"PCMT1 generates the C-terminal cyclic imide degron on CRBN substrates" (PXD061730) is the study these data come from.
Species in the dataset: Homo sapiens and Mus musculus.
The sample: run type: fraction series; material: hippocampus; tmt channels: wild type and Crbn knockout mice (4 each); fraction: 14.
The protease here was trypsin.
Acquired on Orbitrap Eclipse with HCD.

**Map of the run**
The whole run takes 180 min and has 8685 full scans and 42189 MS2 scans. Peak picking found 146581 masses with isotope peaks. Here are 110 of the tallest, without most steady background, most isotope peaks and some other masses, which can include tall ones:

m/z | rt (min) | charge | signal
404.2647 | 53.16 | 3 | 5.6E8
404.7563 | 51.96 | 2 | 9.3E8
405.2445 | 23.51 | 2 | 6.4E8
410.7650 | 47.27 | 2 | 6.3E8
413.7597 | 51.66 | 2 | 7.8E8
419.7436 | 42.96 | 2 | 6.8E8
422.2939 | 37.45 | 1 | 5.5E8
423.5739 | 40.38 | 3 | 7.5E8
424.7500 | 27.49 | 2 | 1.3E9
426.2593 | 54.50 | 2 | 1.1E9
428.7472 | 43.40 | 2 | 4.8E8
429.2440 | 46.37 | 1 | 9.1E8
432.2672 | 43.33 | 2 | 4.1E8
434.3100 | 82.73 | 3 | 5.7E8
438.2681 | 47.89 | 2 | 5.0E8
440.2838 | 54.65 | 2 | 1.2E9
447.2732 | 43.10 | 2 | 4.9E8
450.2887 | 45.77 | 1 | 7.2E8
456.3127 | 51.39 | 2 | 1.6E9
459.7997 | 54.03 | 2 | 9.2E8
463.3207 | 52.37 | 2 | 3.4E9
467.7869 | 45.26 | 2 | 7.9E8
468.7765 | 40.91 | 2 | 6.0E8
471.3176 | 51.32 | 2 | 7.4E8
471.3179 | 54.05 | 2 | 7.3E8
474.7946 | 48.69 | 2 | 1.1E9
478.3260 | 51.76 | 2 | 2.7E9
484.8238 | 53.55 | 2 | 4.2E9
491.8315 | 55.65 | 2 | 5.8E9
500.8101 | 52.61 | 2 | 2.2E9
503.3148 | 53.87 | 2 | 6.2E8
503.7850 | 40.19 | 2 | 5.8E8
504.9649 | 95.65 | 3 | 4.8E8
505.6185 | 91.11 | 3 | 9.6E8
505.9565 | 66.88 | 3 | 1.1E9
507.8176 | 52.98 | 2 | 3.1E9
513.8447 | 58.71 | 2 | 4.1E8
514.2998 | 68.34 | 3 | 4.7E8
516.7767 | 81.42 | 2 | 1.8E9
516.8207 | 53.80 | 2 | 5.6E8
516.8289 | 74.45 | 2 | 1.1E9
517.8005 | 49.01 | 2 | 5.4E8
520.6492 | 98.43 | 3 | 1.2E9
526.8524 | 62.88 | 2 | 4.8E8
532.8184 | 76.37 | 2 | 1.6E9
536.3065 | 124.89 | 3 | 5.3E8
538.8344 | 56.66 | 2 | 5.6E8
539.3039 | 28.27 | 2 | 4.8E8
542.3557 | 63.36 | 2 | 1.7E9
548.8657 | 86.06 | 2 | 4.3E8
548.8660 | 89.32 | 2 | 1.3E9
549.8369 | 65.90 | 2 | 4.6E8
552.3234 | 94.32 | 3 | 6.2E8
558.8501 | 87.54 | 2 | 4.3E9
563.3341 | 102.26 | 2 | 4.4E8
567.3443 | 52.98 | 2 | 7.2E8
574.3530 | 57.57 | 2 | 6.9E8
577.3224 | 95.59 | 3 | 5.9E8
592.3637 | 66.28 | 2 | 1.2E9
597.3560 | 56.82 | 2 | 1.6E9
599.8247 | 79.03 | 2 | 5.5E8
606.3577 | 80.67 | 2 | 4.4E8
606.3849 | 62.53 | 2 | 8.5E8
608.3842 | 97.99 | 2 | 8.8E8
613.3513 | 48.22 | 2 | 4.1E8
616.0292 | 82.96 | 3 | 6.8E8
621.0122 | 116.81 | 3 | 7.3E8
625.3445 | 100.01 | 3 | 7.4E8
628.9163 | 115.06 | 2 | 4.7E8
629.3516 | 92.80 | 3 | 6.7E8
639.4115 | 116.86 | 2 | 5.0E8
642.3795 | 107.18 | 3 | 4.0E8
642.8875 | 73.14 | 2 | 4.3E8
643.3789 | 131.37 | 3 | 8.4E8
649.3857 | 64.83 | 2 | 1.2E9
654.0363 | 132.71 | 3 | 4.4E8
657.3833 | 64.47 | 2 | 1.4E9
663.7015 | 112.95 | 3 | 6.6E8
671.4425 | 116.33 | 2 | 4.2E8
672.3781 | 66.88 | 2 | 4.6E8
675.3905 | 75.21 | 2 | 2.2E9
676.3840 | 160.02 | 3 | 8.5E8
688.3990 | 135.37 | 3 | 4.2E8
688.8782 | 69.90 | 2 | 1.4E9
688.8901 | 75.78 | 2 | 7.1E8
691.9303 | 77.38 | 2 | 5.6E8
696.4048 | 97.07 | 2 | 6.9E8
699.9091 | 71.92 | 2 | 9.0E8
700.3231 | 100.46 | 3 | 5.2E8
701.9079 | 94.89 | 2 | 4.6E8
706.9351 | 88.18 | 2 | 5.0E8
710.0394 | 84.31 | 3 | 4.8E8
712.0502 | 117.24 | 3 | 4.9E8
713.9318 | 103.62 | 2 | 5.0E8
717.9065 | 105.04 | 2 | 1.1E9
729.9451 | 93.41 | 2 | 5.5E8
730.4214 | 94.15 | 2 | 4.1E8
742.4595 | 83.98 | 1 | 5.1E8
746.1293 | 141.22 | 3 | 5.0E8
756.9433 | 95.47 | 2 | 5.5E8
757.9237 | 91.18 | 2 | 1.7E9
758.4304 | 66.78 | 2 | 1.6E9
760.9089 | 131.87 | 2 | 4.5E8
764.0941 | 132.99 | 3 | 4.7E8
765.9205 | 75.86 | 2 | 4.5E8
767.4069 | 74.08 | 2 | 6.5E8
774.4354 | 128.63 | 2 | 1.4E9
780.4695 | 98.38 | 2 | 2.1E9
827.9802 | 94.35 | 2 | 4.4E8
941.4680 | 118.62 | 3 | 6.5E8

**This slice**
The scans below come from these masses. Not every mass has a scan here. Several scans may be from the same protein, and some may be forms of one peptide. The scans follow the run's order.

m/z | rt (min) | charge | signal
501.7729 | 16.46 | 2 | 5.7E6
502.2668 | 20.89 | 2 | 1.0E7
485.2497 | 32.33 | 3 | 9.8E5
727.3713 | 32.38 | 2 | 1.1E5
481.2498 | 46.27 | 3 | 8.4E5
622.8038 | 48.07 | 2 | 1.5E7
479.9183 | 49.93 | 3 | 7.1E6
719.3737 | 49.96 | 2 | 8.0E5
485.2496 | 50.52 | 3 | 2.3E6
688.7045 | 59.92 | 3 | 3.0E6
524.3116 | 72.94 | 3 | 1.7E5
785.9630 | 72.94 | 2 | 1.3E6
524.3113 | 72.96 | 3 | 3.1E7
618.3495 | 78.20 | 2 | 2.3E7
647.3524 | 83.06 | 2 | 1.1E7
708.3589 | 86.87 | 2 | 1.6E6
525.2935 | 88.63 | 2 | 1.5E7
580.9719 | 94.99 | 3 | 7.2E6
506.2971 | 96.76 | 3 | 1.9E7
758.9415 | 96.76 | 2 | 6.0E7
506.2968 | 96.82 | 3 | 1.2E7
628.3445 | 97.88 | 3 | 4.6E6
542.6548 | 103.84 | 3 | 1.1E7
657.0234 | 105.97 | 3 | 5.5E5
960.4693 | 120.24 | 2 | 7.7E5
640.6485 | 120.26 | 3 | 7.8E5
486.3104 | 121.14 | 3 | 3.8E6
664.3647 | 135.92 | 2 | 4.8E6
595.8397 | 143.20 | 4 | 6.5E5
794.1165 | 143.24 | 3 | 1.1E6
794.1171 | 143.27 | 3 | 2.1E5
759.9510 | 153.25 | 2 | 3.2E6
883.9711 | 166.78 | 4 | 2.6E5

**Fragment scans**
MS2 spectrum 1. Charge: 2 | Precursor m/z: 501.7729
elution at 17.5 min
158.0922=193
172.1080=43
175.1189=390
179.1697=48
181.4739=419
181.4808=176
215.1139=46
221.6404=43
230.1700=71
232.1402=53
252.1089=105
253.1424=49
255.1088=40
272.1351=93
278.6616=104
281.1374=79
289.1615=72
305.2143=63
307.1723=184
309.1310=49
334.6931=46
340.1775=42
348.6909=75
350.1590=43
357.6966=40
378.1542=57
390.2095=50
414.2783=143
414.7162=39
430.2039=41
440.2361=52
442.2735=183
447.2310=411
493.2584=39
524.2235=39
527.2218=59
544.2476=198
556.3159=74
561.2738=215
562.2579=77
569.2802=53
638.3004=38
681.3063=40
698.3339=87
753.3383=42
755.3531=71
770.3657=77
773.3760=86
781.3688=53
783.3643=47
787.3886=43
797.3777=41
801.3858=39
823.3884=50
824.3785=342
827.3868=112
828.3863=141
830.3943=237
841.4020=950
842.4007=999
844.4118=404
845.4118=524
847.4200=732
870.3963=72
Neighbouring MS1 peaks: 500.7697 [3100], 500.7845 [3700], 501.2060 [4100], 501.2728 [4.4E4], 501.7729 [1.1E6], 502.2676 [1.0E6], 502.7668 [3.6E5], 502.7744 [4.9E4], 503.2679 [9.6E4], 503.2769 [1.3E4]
Fragment ions: y1-17 (158.0922), y1 (175.1189), y2-17 (215.1139), y2 (232.1402), y3-17 (272.1351), y6(2+) (281.1374), y3 (289.1615), cleaved tag (305.2143), b4-18(2+) (348.6909), b4(2+) (357.6966), y4 (390.2095), a1 (414.2783), b6(2+) (414.7162), y5-17 (430.2039), b1 (442.2735), y5 (447.2310), precursor-17(2+) (493.2584), y6-17 (544.2476), b2 (556.3159), y6 (561.2738)
Candidate: [TMTpro]-HNGTGGR
Est. probability: 99%
From: Peptidyl-prolyl cis-trans isomerase A (Ppia, P17742) (or a close relative)

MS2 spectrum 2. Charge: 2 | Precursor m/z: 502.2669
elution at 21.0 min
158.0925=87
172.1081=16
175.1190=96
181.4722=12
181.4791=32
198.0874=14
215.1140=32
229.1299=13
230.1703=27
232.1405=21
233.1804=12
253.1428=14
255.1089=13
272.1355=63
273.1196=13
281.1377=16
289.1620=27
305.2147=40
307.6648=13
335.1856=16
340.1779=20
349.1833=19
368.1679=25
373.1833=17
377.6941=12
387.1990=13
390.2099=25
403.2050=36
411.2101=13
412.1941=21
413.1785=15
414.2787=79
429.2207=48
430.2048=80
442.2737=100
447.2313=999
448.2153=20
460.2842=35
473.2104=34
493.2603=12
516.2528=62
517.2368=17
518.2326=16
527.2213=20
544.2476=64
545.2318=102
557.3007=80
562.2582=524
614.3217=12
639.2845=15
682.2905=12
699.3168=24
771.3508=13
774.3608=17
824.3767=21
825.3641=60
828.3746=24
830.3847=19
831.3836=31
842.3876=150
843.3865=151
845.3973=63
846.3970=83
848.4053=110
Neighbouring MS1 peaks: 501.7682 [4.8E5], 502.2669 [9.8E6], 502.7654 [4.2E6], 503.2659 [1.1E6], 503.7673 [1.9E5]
Relative to scan 1, the neutral mass is about 0.99 Da heavier. The peaks in common include scan 1's b1, y1, y2, y3, y4 and y5. Shifted by that mass: scan 1's b2 to 557.3007, y6 to 562.2582.
Fragment ions: y1-17 (158.0925), y1 (175.1190), y2-17 (215.1140), y2 (232.1405), y3-17 (272.1355), y6-17(2+) (273.1196), y3 (289.1620), cleaved tag (305.2147), b4-18(2+) (349.1833), y4-17 (373.1833), b5-18(2+) (377.6941), y4 (390.2099), a1 (414.2787), y5-18 (429.2207), y5-17 (430.2048), b1 (442.2737), y5 (447.2313), precursor-18(2+) (493.2603), y6-18 (544.2476), y6-17 (545.2318), b2 (557.3007), y6 (562.2582), b3 (614.3217)
Candidate: [TMTpro]-HN[Deamidated]GTGGR
Est. probability: 99%
From: Peptidyl-prolyl cis-trans isomerase A (Ppia, P17742) (or a close relative)

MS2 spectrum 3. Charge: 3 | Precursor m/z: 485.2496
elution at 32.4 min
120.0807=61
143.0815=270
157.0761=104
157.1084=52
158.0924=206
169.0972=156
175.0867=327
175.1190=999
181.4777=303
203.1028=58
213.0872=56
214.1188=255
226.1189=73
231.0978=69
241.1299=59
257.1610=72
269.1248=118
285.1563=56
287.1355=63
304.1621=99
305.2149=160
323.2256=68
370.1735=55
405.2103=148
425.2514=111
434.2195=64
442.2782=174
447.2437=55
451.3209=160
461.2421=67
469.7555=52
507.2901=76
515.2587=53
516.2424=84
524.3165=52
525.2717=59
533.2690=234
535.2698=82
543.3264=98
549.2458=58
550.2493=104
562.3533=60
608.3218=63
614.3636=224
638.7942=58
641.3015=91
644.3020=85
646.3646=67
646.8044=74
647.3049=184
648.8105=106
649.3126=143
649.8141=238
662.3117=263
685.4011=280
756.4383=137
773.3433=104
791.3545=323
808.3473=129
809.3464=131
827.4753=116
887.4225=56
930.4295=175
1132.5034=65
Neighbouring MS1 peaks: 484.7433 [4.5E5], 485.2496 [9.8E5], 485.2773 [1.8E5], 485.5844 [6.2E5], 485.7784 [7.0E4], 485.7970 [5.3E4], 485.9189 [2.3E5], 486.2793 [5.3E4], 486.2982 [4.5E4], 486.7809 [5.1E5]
Fragment ions: y1-18 (157.1084), y1-17 (158.0924), y1 (175.1190), y2-17 (287.1355), y2 (304.1621), cleaved tag (305.2149), y3 (405.2103), b4(2+) (461.2421), b1 (507.2901), y4-18 (515.2587), y4-17 (516.2424), b5(2+) (525.2717), y4 (533.2690), y5-18 (644.3020), b2-17 (646.3646), y5 (662.3117), y6-18 (773.3433), y6 (791.3545), y7-17 (930.4295)
Candidate: [TMTpro]-W[Oxidation]REEQTER
Est. probability: 90%
From: Clathrin light chain A (Clta, O08585)

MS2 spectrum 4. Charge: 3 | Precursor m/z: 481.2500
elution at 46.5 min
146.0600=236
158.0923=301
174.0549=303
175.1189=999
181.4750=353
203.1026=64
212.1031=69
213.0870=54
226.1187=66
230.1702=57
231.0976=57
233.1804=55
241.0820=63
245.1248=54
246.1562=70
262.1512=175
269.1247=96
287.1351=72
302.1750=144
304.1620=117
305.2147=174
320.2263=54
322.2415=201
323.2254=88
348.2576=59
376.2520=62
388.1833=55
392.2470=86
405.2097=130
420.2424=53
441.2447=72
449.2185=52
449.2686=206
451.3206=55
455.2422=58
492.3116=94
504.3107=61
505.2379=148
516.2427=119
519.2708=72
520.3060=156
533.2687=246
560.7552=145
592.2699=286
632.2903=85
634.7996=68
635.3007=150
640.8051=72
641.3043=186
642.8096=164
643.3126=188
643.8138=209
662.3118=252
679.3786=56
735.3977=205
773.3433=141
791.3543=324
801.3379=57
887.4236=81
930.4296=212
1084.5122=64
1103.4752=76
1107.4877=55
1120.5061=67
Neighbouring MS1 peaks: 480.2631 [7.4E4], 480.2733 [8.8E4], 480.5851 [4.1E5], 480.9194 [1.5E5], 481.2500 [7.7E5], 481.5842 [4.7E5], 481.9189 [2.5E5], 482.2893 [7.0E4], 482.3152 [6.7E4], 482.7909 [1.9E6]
Relative to scan 3, this peptide measures about 12.00 Da lighter. Shared peaks include that scan's y1, y2, y3, y4, y5 and y6. Shifted by that mass, divided by the ion's charge: scan 3's b4(2+) to 455.2422, b5(2+) to 519.2708.
Fragment ions: y1-17 (158.0923), y1 (175.1189), y2-17 (287.1351), y2 (304.1620), cleaved tag (305.2147), y3-17 (388.1833), y3 (405.2097), b4(2+) (455.2422), y4-17 (516.2427), b5(2+) (519.2708), y4 (533.2687), y5 (662.3118), y6-18 (773.3433), y6 (791.3543), y7-17 (930.4296)
Candidate: [TMTpro]-W[Trp->Kynurenin]REEQTER
Est. probability: 90%
From: Clathrin light chain A (Clta, O08585)

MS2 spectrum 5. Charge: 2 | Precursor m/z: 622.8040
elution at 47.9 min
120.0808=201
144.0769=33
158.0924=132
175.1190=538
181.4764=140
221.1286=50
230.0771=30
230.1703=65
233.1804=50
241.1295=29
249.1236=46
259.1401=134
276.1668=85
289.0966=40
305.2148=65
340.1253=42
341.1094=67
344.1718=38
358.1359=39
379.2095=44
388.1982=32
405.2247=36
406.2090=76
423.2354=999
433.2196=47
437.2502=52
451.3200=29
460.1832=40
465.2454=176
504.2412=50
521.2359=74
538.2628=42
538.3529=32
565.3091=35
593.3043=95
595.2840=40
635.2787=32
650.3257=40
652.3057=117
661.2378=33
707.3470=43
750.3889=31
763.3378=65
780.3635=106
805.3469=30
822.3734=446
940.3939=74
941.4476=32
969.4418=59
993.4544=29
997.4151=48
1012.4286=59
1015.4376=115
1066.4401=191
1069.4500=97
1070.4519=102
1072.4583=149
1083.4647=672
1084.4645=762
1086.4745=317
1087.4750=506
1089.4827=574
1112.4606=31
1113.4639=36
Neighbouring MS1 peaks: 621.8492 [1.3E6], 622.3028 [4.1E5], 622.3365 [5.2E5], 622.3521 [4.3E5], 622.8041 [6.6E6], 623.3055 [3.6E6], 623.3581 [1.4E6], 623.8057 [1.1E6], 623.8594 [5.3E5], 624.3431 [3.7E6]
Fragment ions: Imm-F (120.0808), y1-17 (158.0924), y1 (175.1190), FT-28 internal (221.1286), GGD internal (230.0771), FT internal (249.1236), y2-17 (259.1401), y2 (276.1668), cleaved tag (305.2148), QGGD internal (358.1359), y3-18 (405.2247), y3-17 (406.2090), y3 (423.2354), a1 (437.2502), b1 (465.2454), y4-17 (521.2359), y4 (538.2628), a2 (565.3091), b2 (593.3043), y5 (595.2840), y6-17 (635.2787), b3 (650.3257), y6 (652.3057), b4 (707.3470), y7-17 (763.3378), y7 (780.3635), b5-17 (805.3469), b5 (822.3734), a6 (941.4476), b6 (969.4418)
Candidate: [TMTpro]-C[Carbamidomethyl]QGGDFTR
Est. probability: 99%
From: Peptidyl-prolyl cis-trans isomerase A (Ppia, P17742) (or a close relative)

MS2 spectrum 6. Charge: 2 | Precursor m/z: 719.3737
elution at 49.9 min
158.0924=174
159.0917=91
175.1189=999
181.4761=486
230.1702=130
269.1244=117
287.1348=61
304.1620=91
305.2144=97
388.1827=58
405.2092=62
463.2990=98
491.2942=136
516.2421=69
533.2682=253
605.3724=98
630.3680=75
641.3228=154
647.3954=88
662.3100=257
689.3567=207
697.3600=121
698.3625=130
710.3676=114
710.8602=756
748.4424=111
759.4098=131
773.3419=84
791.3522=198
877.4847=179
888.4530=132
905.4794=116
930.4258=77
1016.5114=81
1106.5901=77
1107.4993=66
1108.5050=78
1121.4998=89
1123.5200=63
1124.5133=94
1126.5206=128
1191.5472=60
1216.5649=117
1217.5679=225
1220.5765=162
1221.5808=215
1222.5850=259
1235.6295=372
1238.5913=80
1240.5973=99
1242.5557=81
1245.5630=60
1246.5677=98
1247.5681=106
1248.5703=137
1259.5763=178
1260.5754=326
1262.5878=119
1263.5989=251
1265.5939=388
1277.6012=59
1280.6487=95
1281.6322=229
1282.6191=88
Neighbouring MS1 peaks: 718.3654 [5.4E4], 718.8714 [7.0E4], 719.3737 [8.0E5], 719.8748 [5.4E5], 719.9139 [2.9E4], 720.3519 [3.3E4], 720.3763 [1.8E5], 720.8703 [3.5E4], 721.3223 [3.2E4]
Compared with scan 4, this peptide measures about 4.00 Da lighter. The peaks in common include that scan's y1, y2, y3, y4, y5 and y6.
Fragment ions: y1-17 (158.0924), Imm-W (159.0917), y1 (175.1189), y2-17 (287.1348), y2 (304.1620), cleaved tag (305.2144), y3-17 (388.1827), y3 (405.2092), a1 (463.2990), b1 (491.2942), y4-17 (516.2421), y4 (533.2682), b2-17 (630.3680), b2 (647.3954), y5 (662.3100), precursor-18(2+) (710.3676), precursor-17(2+) (710.8602), a3 (748.4424), b3-17 (759.4098), y6-18 (773.3419), y6 (791.3522), a4 (877.4847), b4-17 (888.4530), b4 (905.4794), y7-17 (930.4258), b5-17 (1016.5114)
Candidate: [TMTpro]-WREEQTER
Est. probability: 99%
From: Clathrin light chain A (Clta, O08585)

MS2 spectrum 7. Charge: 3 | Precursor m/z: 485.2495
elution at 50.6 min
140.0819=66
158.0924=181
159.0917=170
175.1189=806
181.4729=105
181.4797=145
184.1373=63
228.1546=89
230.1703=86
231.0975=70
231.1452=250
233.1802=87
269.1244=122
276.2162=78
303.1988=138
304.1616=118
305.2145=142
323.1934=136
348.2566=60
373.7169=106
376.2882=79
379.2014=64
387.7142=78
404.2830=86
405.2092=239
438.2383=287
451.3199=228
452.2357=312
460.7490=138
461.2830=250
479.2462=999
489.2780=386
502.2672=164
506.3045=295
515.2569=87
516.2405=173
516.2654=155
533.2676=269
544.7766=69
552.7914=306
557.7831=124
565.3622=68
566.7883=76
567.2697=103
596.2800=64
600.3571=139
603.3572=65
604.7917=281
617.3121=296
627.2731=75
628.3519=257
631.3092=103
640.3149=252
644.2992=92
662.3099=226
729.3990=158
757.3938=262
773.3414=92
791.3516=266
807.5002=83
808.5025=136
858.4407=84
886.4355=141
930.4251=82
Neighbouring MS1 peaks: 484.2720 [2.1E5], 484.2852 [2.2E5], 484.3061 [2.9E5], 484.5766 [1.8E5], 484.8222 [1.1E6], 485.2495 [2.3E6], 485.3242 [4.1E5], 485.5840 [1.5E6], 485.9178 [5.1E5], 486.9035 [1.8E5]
Same precursor as scan 3, but 18 min later. Shared peaks include scan 3's y1, y2, y3, y4, y5 and y6.
Fragment ions: y1-17 (158.0924), Imm-W (159.0917), y1 (175.1189), TE internal (231.0975), y2 (304.1616), cleaved tag (305.2145), b2-18(2+) (323.1934), b3-18(2+) (387.7142), y3 (405.2092), b4-18(2+) (452.2357), precursor-18(3+) (479.2462), y4-18 (515.2569), y4-17 (516.2405), b5-18(2+) (516.2654), y4 (533.2676), b6-18(2+) (566.7883), b7-18(2+) (631.3092), b7(2+) (640.3149), y5-18 (644.2992), y5 (662.3099), y6-18 (773.3414), y6 (791.3516), y7-17 (930.4251)
Candidate: [TMTpro]-W[Oxidation]REEQTER
Est. probability: 75%
Alternative assignments: something unlisted, 25%
From: Clathrin light chain A (Clta, O08585), if the peptide is right

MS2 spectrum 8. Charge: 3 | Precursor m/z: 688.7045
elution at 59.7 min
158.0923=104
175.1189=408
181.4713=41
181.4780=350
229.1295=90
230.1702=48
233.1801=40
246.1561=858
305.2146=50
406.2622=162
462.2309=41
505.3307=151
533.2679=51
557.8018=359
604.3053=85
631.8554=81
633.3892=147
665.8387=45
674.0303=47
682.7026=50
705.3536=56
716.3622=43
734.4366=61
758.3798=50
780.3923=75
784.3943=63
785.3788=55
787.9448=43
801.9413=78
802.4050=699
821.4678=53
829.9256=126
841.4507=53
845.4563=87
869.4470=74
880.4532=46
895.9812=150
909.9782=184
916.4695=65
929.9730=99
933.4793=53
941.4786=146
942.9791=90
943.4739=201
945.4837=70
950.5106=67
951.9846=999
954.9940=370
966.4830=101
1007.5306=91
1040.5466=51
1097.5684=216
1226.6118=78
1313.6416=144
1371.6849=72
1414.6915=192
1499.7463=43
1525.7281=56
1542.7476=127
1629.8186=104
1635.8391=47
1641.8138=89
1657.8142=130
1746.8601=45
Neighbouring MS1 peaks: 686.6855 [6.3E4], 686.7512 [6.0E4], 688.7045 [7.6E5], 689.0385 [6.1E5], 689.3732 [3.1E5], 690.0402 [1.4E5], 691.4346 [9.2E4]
Fragment ions: y1-17 (158.0923), y1 (175.1189), y2-17 (229.1295), y2 (246.1561), cleaved tag (305.2146), b1 (406.2622), y4 (462.2309), b2 (505.3307), y5 (533.2679), y11(2+) (557.8018), y6 (604.3053), b9(2+) (631.8554), b3 (633.3892), y13(2+) (665.8387), precursor-18(3+) (682.7026), y7 (705.3536), y14(2+) (716.3622), b4 (734.4366), y15(2+) (780.3923), y8-18 (784.3943), y8-17 (785.3788), b13(2+) (801.9413), y8 (802.4050), b5 (821.4678), y16(2+) (829.9256), b14(2+) (845.4563), b15(2+) (909.9782), b6-17 (933.4793), y9-17 (941.4786), b6 (950.5106), b7 (1007.5306), y10-17 (1040.5466), y11-17 (1097.5684), y12-17 (1226.6118), y13-17 (1313.6416), y14-17 (1414.6915), y15-17 (1542.7476), y16-17 (1641.8138)
Candidate: [TMTpro]-TVQTSEGVRPTAASEAR
Est. probability: 99%
From: AFG1-like ATPase (Afg1l, Q3V384)

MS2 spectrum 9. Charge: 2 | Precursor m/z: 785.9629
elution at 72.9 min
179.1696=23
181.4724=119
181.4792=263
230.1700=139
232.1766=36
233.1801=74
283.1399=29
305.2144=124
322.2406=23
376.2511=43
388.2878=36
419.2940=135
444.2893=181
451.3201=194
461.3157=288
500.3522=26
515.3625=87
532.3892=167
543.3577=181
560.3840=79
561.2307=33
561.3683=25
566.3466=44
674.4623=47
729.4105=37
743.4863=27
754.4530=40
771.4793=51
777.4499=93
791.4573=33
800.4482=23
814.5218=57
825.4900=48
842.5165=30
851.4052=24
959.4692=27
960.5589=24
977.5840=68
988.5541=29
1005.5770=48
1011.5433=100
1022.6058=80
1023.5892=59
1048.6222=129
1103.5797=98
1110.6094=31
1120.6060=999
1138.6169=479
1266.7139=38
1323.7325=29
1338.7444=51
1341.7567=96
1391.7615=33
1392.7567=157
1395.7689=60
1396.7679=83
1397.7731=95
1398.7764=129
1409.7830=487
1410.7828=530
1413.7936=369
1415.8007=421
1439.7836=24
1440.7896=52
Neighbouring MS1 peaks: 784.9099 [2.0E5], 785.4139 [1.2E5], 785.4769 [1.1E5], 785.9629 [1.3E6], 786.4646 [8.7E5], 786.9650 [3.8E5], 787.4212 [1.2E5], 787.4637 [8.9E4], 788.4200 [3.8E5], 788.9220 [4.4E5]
Fragment ions: PNA internal (283.1399), cleaved tag (305.2144), y1 (451.3201), b1 (461.3157), a2 (532.3892), b2-17 (543.3577), b2 (560.3840), PNAYD internal (561.2307), y2 (566.3466), y3 (729.4105), a4 (743.4863), b4-17 (754.4530), b4 (771.4793), precursor-17(2+) (777.4499), y4 (800.4482), a5 (814.5218), b5-17 (825.4900), b5 (842.5165), a6 (977.5840), b6-17 (988.5541), b6 (1005.5770), y6 (1011.5433), b7-17 (1103.5797), y7 (1110.6094), b7 (1120.6060)
Candidate: [TMTpro]-RVPNAYDK[TMTpro]
Est. probability: 99%
From: Adapter molecule crk (Crk, Q64010)

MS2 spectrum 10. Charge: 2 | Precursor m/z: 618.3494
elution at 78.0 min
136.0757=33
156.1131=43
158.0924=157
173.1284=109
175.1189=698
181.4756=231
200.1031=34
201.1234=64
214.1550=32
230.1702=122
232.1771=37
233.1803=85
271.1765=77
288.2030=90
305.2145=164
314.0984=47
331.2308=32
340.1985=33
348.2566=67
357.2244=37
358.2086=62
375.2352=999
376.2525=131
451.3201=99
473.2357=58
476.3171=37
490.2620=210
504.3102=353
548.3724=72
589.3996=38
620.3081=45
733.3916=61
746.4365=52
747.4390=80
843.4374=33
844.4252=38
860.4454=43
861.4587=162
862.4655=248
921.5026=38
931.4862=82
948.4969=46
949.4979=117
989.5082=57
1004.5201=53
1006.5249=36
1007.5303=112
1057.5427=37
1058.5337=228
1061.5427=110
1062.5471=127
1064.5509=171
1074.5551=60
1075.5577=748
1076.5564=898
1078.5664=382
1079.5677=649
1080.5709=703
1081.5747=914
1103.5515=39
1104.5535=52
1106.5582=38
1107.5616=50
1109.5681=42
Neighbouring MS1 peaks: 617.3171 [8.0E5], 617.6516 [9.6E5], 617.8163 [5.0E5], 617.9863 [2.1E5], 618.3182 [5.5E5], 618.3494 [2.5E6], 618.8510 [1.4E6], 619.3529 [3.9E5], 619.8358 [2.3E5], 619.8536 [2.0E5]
Fragment ions: y1-17 (158.0924), y1 (175.1189), y2-17 (271.1765), y2 (288.2030), cleaved tag (305.2145), a1 (348.2566), y3-18 (357.2244), y3-17 (358.2086), y3 (375.2352), b1 (376.2525), y4-17 (473.2357), a2 (476.3171), y4 (490.2620), b2 (504.3102), a3 (589.3996), b4 (746.4365), y7 (860.4454), b5 (861.4587), b6 (948.4969)
Candidate: [TMTpro]-AQIEDSLR
Est. probability: 99%
From: Coiled-coil domain-containing protein 124 (Ccdc124, Q9D8X2)

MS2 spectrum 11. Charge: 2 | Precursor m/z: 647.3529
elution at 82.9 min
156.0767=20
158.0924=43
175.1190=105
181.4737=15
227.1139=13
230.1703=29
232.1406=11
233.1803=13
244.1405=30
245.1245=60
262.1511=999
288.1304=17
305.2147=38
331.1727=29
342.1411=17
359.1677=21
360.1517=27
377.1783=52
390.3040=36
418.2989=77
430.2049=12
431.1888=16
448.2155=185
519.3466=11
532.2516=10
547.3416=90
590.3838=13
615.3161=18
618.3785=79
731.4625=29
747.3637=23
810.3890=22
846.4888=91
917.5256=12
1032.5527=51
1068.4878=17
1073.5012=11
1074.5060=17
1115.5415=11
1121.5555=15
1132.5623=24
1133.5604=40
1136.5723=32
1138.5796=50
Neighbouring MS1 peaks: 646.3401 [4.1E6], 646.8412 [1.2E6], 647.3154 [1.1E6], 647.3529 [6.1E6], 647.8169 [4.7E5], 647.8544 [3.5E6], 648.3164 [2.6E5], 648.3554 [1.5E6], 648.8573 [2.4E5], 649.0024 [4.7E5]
Fragment ions: y1-17 (158.0924), y1 (175.1190), y2-18 (244.1405), y2-17 (245.1245), y2 (262.1511), cleaved tag (305.2147), y3-18 (359.1677), y3-17 (360.1517), y3 (377.1783), a1 (390.3040), b1 (418.2989), y4-18 (430.2049), y4-17 (431.1888), y4 (448.2155), a2 (519.3466), b2 (547.3416), a3 (590.3838), b3 (618.3785), b4 (731.4625), y7 (747.3637), b5 (846.4888), b6 (917.5256), b7 (1032.5527)
Candidate: [TMTpro]-LEALDAN[Deamidated]SR
Est. probability: 99%
From: Clathrin light chain A (Clta, O08585)

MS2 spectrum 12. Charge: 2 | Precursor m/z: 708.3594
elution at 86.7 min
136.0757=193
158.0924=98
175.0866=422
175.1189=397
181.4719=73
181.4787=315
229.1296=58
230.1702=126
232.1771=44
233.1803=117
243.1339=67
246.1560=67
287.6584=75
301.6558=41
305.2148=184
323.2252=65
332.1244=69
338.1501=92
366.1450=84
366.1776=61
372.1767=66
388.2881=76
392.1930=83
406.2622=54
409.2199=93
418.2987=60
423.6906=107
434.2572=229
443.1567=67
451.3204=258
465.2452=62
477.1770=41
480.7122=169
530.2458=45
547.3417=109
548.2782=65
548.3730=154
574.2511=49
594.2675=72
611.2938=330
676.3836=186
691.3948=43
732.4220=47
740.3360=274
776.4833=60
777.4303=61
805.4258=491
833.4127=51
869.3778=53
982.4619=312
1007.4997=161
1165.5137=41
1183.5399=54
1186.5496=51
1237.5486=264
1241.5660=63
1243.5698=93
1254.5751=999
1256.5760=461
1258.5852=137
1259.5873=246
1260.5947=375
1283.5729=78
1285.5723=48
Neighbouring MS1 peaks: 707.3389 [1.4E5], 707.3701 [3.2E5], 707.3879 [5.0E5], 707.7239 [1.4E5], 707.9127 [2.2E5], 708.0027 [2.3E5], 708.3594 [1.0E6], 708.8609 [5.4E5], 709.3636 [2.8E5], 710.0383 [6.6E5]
Fragment ions: Imm-Y (136.0757), y1-17 (158.0924), y1 (175.1189), y2-17 (229.1296), y2 (246.1560), cleaved tag (305.2148), LEE internal (372.1767), y3-17 (392.1930), a1 (406.2622), y3 (409.2199), b1 (434.2572), b2 (547.3417), LEEW[Oxidation] internal (574.2511), y4-17 (594.2675), y4 (611.2938), b3 (676.3836), y5 (740.3360), a4 (777.4303), b4 (805.4258), y6 (869.3778), y7 (982.4619), b5 (1007.4997)
Candidate: [TMTpro]-ELEEW[Oxidation]YAR
Est. probability: 90%
From: Clathrin light chain A (Clta, O08585)

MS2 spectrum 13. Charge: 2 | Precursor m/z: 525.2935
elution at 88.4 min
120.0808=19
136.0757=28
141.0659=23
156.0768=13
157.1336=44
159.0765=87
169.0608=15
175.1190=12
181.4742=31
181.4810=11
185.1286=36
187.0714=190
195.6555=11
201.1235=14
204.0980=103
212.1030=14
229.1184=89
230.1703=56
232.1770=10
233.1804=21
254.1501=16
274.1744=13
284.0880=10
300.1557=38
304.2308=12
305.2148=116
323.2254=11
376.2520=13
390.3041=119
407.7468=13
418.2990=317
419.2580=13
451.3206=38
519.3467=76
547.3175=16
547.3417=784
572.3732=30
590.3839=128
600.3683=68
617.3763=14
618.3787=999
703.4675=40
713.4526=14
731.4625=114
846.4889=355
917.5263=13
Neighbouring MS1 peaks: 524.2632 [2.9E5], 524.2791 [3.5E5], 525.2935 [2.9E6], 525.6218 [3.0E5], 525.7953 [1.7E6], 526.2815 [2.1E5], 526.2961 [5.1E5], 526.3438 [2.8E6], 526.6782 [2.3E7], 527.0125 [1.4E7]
Compared with scan 11, the neutral mass is about 244.12 Da lighter. Recurring here: that scan's b1, b2, b3, b4, b5 and b6. Shifted by that mass: scan 11's y4 to 204.0980 (y2 here).
Fragment ions: AL-28 internal (157.1336), AL internal (185.1286), y2-17 (187.0714), LD-28 internal (201.1235), y2 (204.0980), LD internal (229.1184), ALD internal (300.1557), cleaved tag (305.2148), a1 (390.3041), b1 (418.2990), a2 (519.3467), b2 (547.3417), a3 (590.3839), b3-18 (600.3683), b3 (618.3787), a4 (703.4675), b4-18 (713.4526), b4 (731.4625), b5 (846.4889), b6 (917.5263)
Candidate: [TMTpro]-LEALDAN
Est. probability: 98%
From: Clathrin light chain A (Clta, O08585)

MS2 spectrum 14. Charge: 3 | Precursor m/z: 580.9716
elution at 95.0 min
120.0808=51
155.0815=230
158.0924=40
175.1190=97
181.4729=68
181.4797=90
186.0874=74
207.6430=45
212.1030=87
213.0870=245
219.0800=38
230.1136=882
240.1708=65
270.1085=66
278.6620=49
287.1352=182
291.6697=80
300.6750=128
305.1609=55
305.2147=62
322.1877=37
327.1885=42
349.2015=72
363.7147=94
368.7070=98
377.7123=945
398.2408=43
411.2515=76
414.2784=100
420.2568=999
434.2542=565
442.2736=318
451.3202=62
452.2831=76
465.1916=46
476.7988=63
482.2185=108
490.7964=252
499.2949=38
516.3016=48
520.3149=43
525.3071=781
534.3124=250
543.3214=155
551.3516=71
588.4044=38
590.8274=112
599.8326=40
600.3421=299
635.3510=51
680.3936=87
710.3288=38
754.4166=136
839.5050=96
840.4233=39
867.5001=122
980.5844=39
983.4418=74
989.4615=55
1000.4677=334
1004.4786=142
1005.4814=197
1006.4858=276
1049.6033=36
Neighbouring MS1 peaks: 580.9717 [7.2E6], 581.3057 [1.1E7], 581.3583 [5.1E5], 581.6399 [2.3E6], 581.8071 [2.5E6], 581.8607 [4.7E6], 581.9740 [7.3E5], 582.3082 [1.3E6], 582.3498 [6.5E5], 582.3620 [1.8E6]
Fragment ions: GP internal (155.0815), AN-28 internal (158.0924), AN internal (186.0874), y2-18 (212.1030), y2-17 (213.0870), SM internal (219.0800), y2 (230.1136), y3-17 (270.1085), y3 (287.1352), b3-18(2+) (291.6697), b3(2+) (300.6750), cleaved tag (305.2147), b4(2+) (349.2015), b5-18(2+) (368.7070), b5(2+) (377.7123), a1 (414.2784), b6(2+) (434.2542), b1 (442.2736), b7(2+) (490.7964), b2-18 (525.3071), b8(2+) (534.3124), b2 (543.3214), b9-18(2+) (590.8274), b9(2+) (599.8326), b3 (600.3421), b10(2+) (635.3510), b5 (754.4166), a6 (839.5050), b6 (867.5001), b7 (980.5844), b8-18 (1049.6033)
Candidate: [TMTpro]-HTGPGILSMANAGPN
Est. probability: 99%
From: Peptidyl-prolyl cis-trans isomerase A (Ppia, P17742)

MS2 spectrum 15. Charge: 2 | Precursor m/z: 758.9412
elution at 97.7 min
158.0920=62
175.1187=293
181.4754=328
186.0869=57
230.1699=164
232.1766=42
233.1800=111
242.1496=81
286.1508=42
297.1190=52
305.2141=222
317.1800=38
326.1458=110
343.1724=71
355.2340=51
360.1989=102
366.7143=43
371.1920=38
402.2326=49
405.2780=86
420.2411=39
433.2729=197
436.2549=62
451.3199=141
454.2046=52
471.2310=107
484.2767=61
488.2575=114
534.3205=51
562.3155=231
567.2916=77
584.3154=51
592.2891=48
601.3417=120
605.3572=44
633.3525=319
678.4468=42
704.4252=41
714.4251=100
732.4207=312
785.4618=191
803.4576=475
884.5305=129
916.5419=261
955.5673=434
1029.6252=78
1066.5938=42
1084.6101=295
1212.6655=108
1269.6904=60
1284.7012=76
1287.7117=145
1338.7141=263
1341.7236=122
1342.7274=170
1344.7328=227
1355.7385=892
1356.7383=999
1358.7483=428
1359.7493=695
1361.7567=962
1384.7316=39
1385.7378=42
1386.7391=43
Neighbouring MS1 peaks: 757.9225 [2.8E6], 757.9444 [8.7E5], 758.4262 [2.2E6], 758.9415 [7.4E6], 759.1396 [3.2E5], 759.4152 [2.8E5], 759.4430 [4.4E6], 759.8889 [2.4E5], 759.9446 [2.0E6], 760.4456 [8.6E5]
Fragment ions: y1-17 (158.0920), y1 (175.1187), AVA internal (242.1496), y2-17 (286.1508), cleaved tag (305.2141), y3-17 (343.1724), LLQ internal (355.2340), y3 (360.1989), EAVA internal (371.1920), a1 (405.2780), b1 (433.2729), y4-17 (471.2310), y4 (488.2575), a2 (534.3205), b2 (562.3155), y5-17 (584.3154), y5 (601.3417), a3 (605.3572), b3 (633.3525), a4 (704.4252), y6 (714.4251), b4 (732.4207), y7 (785.4618), b5 (803.4576), y8 (884.5305), b6 (916.5419), y9 (955.5673), b7 (1029.6252), y10-18 (1066.5938), y10 (1084.6101)
Candidate: [TMTpro]-QEAVALLQGQR
Est. probability: 99%
From: Adapter molecule crk (Crk, Q64010)

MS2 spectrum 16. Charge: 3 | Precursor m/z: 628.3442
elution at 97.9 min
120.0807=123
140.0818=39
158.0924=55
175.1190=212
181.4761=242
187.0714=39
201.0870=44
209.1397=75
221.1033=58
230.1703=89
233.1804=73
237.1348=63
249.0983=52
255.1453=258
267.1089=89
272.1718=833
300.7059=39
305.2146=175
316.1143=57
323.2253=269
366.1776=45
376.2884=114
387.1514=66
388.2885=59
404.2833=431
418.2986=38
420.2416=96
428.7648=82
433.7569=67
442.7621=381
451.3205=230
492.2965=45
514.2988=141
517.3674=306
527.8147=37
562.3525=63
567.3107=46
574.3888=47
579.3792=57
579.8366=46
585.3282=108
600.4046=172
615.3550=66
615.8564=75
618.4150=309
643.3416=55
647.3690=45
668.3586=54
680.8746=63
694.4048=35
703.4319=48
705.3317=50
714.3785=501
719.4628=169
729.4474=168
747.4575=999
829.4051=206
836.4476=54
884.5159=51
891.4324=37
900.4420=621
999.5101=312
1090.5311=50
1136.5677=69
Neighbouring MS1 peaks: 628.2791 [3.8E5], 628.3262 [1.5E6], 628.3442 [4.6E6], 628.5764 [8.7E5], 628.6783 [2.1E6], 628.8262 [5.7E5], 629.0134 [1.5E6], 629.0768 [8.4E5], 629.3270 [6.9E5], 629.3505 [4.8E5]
Fragment ions: y1-17 (158.0924), y1 (175.1190), AD internal (187.0714), AE internal (201.0870), HV-28 internal (209.1397), HV internal (237.1348), EH-18 internal (249.0983), y2-17 (255.1453), EH internal (267.1089), y2 (272.1718), cleaved tag (305.2146), DAE internal (316.1143), EHV internal (366.1776), a1 (376.2884), ADAE internal (387.1514), b1 (404.2833), b5-18(2+) (433.7569), b5(2+) (442.7621), b6(2+) (492.2965), y4 (514.2988), b2 (517.3674), b7(2+) (527.8147), b8(2+) (585.3282), b3-18 (600.4046), b3 (618.4150), y5 (643.3416), y6 (714.3785), a4 (719.4628), b4-18 (729.4474), b4 (747.4575), y7 (829.4051), b5 (884.5159), y8 (900.4420), y9 (999.5101), y10 (1136.5677)
Candidate: [TMTpro]-VLTEHVADAELEPR
Est. probability: 99%
From: 5-hydroxymethyl-dUMP N-hydrolase (Dnph1, Q80VJ3)

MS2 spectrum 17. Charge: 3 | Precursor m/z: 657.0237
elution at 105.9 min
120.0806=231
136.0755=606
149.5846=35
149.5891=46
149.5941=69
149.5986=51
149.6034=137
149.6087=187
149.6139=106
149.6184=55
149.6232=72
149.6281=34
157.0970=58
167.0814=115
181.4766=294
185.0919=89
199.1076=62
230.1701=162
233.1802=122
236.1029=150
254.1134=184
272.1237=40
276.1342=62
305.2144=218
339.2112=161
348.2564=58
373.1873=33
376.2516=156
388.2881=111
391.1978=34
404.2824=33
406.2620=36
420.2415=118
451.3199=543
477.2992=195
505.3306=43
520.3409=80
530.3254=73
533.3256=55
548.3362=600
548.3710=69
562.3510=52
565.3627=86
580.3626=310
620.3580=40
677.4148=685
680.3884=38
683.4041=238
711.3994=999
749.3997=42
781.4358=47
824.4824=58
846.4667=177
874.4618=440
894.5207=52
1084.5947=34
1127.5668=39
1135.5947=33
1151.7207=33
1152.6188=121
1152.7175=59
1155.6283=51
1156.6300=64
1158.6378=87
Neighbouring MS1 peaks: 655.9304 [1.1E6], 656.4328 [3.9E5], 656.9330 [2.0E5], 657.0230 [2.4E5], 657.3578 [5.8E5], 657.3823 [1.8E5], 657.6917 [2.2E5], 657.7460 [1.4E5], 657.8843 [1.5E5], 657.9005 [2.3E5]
Fragment ions: Imm-F (120.0806), Imm-Y (136.0755), PS-28 internal (157.0970), PS-18 internal (167.0814), PS internal (185.0919), PSS-18 internal (254.1134), PSS internal (272.1237), cleaved tag (305.2144), y3(2+) (339.2112), a1 (348.2564), b1 (376.2516), y1 (451.3199), b2 (477.2992), a3 (520.3409), b3-18 (530.3254), b3 (548.3362), y2-18 (562.3510), y2 (580.3626), y3 (677.4148), a4 (683.4041), b4 (711.3994), y4 (824.4824), a5 (846.4667), b5 (874.4618), b8-18 (1127.5668)
Candidate: [TMTpro]-ATAYYPSSFPEK[TMTpro]
Est. probability: 99%
From: Transmembrane protein 119 (Tmem119, Q8R138)

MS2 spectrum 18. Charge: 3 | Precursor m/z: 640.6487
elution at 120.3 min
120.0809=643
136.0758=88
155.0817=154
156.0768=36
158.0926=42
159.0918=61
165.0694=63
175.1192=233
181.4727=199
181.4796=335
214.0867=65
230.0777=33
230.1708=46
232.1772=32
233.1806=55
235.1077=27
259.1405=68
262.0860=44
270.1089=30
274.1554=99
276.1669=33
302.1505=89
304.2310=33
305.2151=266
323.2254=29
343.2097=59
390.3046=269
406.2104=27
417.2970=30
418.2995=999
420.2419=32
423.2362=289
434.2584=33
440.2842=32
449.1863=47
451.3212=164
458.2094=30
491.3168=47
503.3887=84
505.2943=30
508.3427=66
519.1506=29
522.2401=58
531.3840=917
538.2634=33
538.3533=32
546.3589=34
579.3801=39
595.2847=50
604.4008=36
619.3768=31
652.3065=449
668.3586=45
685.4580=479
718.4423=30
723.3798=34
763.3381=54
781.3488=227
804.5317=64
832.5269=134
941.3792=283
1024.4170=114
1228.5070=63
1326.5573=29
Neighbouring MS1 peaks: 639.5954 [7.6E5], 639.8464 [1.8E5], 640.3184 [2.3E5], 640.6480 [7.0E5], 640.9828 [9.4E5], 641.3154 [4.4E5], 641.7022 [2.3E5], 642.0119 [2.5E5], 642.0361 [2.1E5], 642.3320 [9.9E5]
Against scan 5, this peptide measures about 675.33 Da heavier. The peaks in common include scan 5's y1, y2, y3, y4, y5 and y6.
Fragment ions: Imm-F (120.0809), PG internal (155.0817), y1-17 (158.0926), y1 (175.1192), GGD internal (230.0777), y2-17 (259.1405), y2 (276.1669), PGF internal (302.1505), cleaved tag (305.2151), a1 (390.3046), y3-17 (406.2104), b1 (418.2995), y3 (423.2362), PGFM[Oxidation] internal (449.1863), a2 (503.3887), b2 (531.3840), y4 (538.2634), y5 (595.2847), y6 (652.3065), b4 (685.4580), y7-18 (763.3381), y7 (781.3488), a5 (804.5317), b5 (832.5269), y8 (941.3792), y9-64 (1024.4170), y11-64 (1228.5070)
Candidate: [TMTpro]-IIPGFM[Oxidation]C[Carbamidomethyl]Q[Deamidated]GGDFTR
Est. probability: 99%
From: Peptidyl-prolyl cis-trans isomerase A (Ppia, P17742) (or a close relative)

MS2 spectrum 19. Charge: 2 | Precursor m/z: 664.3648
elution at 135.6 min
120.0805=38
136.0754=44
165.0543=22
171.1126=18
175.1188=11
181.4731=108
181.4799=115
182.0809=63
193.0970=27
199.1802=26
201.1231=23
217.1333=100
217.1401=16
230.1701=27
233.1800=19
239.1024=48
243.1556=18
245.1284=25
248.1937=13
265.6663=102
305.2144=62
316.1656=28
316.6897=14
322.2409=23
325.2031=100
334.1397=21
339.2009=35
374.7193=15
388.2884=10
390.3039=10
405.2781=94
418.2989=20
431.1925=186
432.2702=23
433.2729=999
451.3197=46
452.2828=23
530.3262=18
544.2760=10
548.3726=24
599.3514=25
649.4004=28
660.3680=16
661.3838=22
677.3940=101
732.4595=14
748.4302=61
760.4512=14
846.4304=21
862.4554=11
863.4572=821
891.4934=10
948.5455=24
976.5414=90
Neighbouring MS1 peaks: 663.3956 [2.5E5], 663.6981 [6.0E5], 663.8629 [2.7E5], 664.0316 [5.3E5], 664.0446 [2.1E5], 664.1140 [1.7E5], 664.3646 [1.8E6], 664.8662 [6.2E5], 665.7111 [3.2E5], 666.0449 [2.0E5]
Fragment ions: Imm-F (120.0805), Imm-Y (136.0754), IG internal (171.1126), y1 (182.0809), PF-28 internal (217.1333), y2 (239.1024), PF internal (245.1284), cleaved tag (305.2144), PFA internal (316.1656), FAD internal (334.1397), a1 (405.2781), PFAD internal (431.1925), b1 (433.2729), b2 (530.3262), PFADL internal (544.2760), a3 (649.4004), b3-17 (660.3680), b3 (677.3940), b4 (748.4302), b5-17 (846.4304), b5 (863.4572), a6 (948.5455), b6 (976.5414)
Candidate: [TMTpro]-QPFADLIGY
Est. probability: 99%
From: Clathrin light chain A (Clta, O08585)

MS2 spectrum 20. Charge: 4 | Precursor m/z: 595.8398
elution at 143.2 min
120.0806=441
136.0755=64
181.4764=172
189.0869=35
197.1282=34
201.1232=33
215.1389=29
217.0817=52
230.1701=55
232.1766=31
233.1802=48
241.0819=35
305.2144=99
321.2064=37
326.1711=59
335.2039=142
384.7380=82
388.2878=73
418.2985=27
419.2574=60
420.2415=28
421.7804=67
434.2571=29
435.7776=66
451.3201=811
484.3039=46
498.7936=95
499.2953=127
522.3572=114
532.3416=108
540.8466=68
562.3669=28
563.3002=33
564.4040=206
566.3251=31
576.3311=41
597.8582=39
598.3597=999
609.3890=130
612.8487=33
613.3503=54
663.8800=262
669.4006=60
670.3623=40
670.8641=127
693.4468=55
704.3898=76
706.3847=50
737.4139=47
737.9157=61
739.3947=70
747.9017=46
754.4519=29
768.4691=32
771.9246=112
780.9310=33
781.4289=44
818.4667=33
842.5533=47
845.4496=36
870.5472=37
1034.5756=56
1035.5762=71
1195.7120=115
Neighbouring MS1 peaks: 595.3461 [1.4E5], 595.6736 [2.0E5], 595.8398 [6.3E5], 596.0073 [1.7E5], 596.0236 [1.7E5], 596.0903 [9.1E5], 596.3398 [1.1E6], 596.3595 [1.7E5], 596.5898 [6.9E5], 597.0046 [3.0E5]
Fragment ions: Imm-F (120.0806), cleaved tag (305.2144), b3(2+) (335.2039), b4(2+) (384.7380), b1 (419.2574), y1 (451.3201), b6(2+) (498.7936), y2 (522.3572), b2 (532.3416), y3 (609.3890), b8(2+) (612.8487), b3 (669.4006), b9(2+) (670.3623), b4 (768.4691)
Candidate: [TMTpro]-NLHVIDLDDATFLSAK[TMTpro]
Est. probability: 99%
From: ARL14 effector protein (Arl14ep, Q8BIX3)

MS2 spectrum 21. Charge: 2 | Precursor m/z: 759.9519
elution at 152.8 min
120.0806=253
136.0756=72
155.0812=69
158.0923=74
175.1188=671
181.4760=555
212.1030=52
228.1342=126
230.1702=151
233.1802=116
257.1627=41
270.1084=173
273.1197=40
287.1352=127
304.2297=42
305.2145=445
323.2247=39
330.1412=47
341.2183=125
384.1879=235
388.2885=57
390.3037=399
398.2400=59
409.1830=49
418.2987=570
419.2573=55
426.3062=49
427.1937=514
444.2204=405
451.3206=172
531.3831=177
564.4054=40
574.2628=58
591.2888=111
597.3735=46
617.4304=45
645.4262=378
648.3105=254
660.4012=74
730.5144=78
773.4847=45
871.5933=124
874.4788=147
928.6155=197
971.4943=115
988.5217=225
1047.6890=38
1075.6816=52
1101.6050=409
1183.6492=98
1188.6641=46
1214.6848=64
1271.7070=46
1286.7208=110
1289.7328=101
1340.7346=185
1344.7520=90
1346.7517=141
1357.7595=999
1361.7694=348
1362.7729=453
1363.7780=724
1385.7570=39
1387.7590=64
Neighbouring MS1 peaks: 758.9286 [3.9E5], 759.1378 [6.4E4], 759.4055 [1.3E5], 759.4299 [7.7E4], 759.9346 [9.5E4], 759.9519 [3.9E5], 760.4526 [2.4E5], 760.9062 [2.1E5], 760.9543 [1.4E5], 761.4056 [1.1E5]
Fragment ions: Imm-F (120.0806), PG internal (155.0812), y1-17 (158.0923), y1 (175.1188), IN internal (228.1342), PGD internal (270.1084), y2-17 (273.1197), cleaved tag (305.2145), y3-17 (330.1412), INL internal (341.2183), a1 (390.3037), NLLG internal (398.2400), b1 (418.2987), y4-17 (427.1937), y4 (444.2204), b2 (531.3831), y5-17 (574.2628), y5 (591.2888), a3 (617.4304), b3 (645.4262), y6 (648.3105), b5 (871.5933), y8 (874.4788), b6 (928.6155), y9-17 (971.4943), y9 (988.5217), a7 (1047.6890), b7 (1075.6816), y10 (1101.6050)
Candidate: [TMTpro]-IINLLGFPGDR
Est. probability: 99%
From: Tetratricopeptide repeat protein 39C (Ttc39c, Q8VE09)

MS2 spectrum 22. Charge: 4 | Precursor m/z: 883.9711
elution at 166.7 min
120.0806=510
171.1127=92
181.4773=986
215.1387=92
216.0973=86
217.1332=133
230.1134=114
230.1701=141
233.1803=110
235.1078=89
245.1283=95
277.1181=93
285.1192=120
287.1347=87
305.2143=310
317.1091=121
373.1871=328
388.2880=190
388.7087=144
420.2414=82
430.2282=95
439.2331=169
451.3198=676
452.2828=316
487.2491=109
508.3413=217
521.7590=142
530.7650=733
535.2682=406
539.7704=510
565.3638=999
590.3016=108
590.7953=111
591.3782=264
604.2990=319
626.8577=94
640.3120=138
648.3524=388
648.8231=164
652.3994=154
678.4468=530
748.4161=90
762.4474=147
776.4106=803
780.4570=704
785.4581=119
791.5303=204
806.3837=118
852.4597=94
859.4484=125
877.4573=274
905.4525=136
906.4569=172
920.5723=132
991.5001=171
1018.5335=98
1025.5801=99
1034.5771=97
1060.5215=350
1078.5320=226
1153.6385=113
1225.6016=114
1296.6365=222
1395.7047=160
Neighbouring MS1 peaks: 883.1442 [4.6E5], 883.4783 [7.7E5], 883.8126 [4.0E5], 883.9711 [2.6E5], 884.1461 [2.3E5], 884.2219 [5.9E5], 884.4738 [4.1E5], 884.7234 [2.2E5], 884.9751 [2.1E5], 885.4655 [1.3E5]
Fragment ions: Imm-F (120.0806), AV internal (171.1127), LT internal (215.1387), TN internal (216.0973), QT internal (230.1134), SF internal (235.1078), FE internal (277.1181), TQG internal (287.1347), cleaved tag (305.2143), SND internal (317.1091), b1 (420.2414), y1 (451.3198), b2 (535.2682), y2 (565.3638), b3 (648.3524), y3 (678.4468), a4 (748.4161), b4 (776.4106), y4 (791.5303), b5-18 (859.4484), b5 (877.4573), y5 (920.5723), b6 (991.5001), b7-18 (1060.5215), b7 (1078.5320), b8 (1225.6016), b9 (1296.6365), b10 (1395.7047)
Candidate: [TMTpro]-DDLQTNSFAVLLTQGLESNDFEILNK[TMTpro]
Est. probability: 99%
From: WD repeat-containing protein 43 (Wdr43, Q6ZQL4)

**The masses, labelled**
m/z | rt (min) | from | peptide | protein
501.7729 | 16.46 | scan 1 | [TMTpro]-HNGTGGR | Ppia (or a close relative)
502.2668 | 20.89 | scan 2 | [TMTpro]-HN[Deamidated]GTGGR | Ppia (or a close relative)
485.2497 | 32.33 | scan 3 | [TMTpro]-W[Oxidation]REEQTER | Clta
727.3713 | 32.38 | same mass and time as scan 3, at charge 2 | [TMTpro]-W[Oxidation]REEQTER | Clta
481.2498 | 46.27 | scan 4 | [TMTpro]-W[Trp->Kynurenin]REEQTER | Clta
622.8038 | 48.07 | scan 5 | [TMTpro]-C[Carbamidomethyl]QGGDFTR | Ppia (or a close relative)
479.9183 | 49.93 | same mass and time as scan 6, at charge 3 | [TMTpro]-WREEQTER | Clta
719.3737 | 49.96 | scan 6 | [TMTpro]-WREEQTER | Clta
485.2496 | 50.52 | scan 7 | [TMTpro]-W[Oxidation]REEQTER (uncertain) | Clta, if the peptide is right
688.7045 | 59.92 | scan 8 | [TMTpro]-TVQTSEGVRPTAASEAR | Afg1l
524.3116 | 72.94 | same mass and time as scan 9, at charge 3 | [TMTpro]-RVPNAYDK[TMTpro] | Crk
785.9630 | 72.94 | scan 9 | [TMTpro]-RVPNAYDK[TMTpro] | Crk
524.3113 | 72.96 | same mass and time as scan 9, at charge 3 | [TMTpro]-RVPNAYDK[TMTpro] | Crk
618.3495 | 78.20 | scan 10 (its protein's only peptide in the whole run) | [TMTpro]-AQIEDSLR | Ccdc124 (rests on one peptide)
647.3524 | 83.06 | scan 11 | [TMTpro]-LEALDAN[Deamidated]SR | Clta
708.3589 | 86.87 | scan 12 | [TMTpro]-ELEEW[Oxidation]YAR | Clta
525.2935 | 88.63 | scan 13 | [TMTpro]-LEALDAN | Clta
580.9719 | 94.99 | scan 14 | [TMTpro]-HTGPGILSMANAGPN | Ppia
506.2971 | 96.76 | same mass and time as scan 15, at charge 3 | [TMTpro]-QEAVALLQGQR | Crk
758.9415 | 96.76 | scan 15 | [TMTpro]-QEAVALLQGQR | Crk
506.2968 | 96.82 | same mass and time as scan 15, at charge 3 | [TMTpro]-QEAVALLQGQR | Crk
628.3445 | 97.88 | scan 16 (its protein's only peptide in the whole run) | [TMTpro]-VLTEHVADAELEPR | Dnph1 (rests on one peptide)
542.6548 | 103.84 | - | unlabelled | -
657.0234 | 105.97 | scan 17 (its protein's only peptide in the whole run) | [TMTpro]-ATAYYPSSFPEK[TMTpro] | Tmem119 (rests on one peptide)
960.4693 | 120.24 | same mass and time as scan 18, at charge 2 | [TMTpro]-IIPGFM[Oxidation]C[Carbamidomethyl]Q[Deamidated]GGDFTR | Ppia (or a close relative)
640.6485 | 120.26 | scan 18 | [TMTpro]-IIPGFM[Oxidation]C[Carbamidomethyl]Q[Deamidated]GGDFTR | Ppia (or a close relative)
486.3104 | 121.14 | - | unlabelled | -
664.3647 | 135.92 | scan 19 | [TMTpro]-QPFADLIGY | Clta
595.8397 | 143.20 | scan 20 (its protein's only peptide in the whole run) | [TMTpro]-NLHVIDLDDATFLSAK[TMTpro] | Arl14ep (rests on one peptide)
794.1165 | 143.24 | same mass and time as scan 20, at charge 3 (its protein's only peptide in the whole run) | [TMTpro]-NLHVIDLDDATFLSAK[TMTpro] | Arl14ep (rests on one peptide)
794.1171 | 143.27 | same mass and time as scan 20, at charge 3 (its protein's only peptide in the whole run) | [TMTpro]-NLHVIDLDDATFLSAK[TMTpro] | Arl14ep (rests on one peptide)
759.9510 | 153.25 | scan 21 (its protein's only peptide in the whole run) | [TMTpro]-IINLLGFPGDR | Ttc39c (rests on one peptide)
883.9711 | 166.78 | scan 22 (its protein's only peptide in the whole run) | [TMTpro]-DDLQTNSFAVLLTQGLESNDFEILNK[TMTpro] | Wdr43 (rests on one peptide)

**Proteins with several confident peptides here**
- Scans 1, 2, 5, 14 and 18: 4 peptides of Peptidyl-prolyl cis-trans isomerase A (Ppia, P17742). These scans cover residues 56-76 and 92-106 of its 164 residues. 3 of the peptides could also come from a close relative.
- Scans 3, 4, 6, 11, 12, 13 and 19: 5 peptides of Clathrin light chain A (Clta, O08585). These scans cover residues 112-128, 141-148 and 170-178 of its 235 residues. Scan 7 may belong here too.
- Scans 9 and 15: 2 peptides of Adapter molecule crk (Crk, Q64010). These scans cover residues 21-31 and 246-253 of its 304 residues.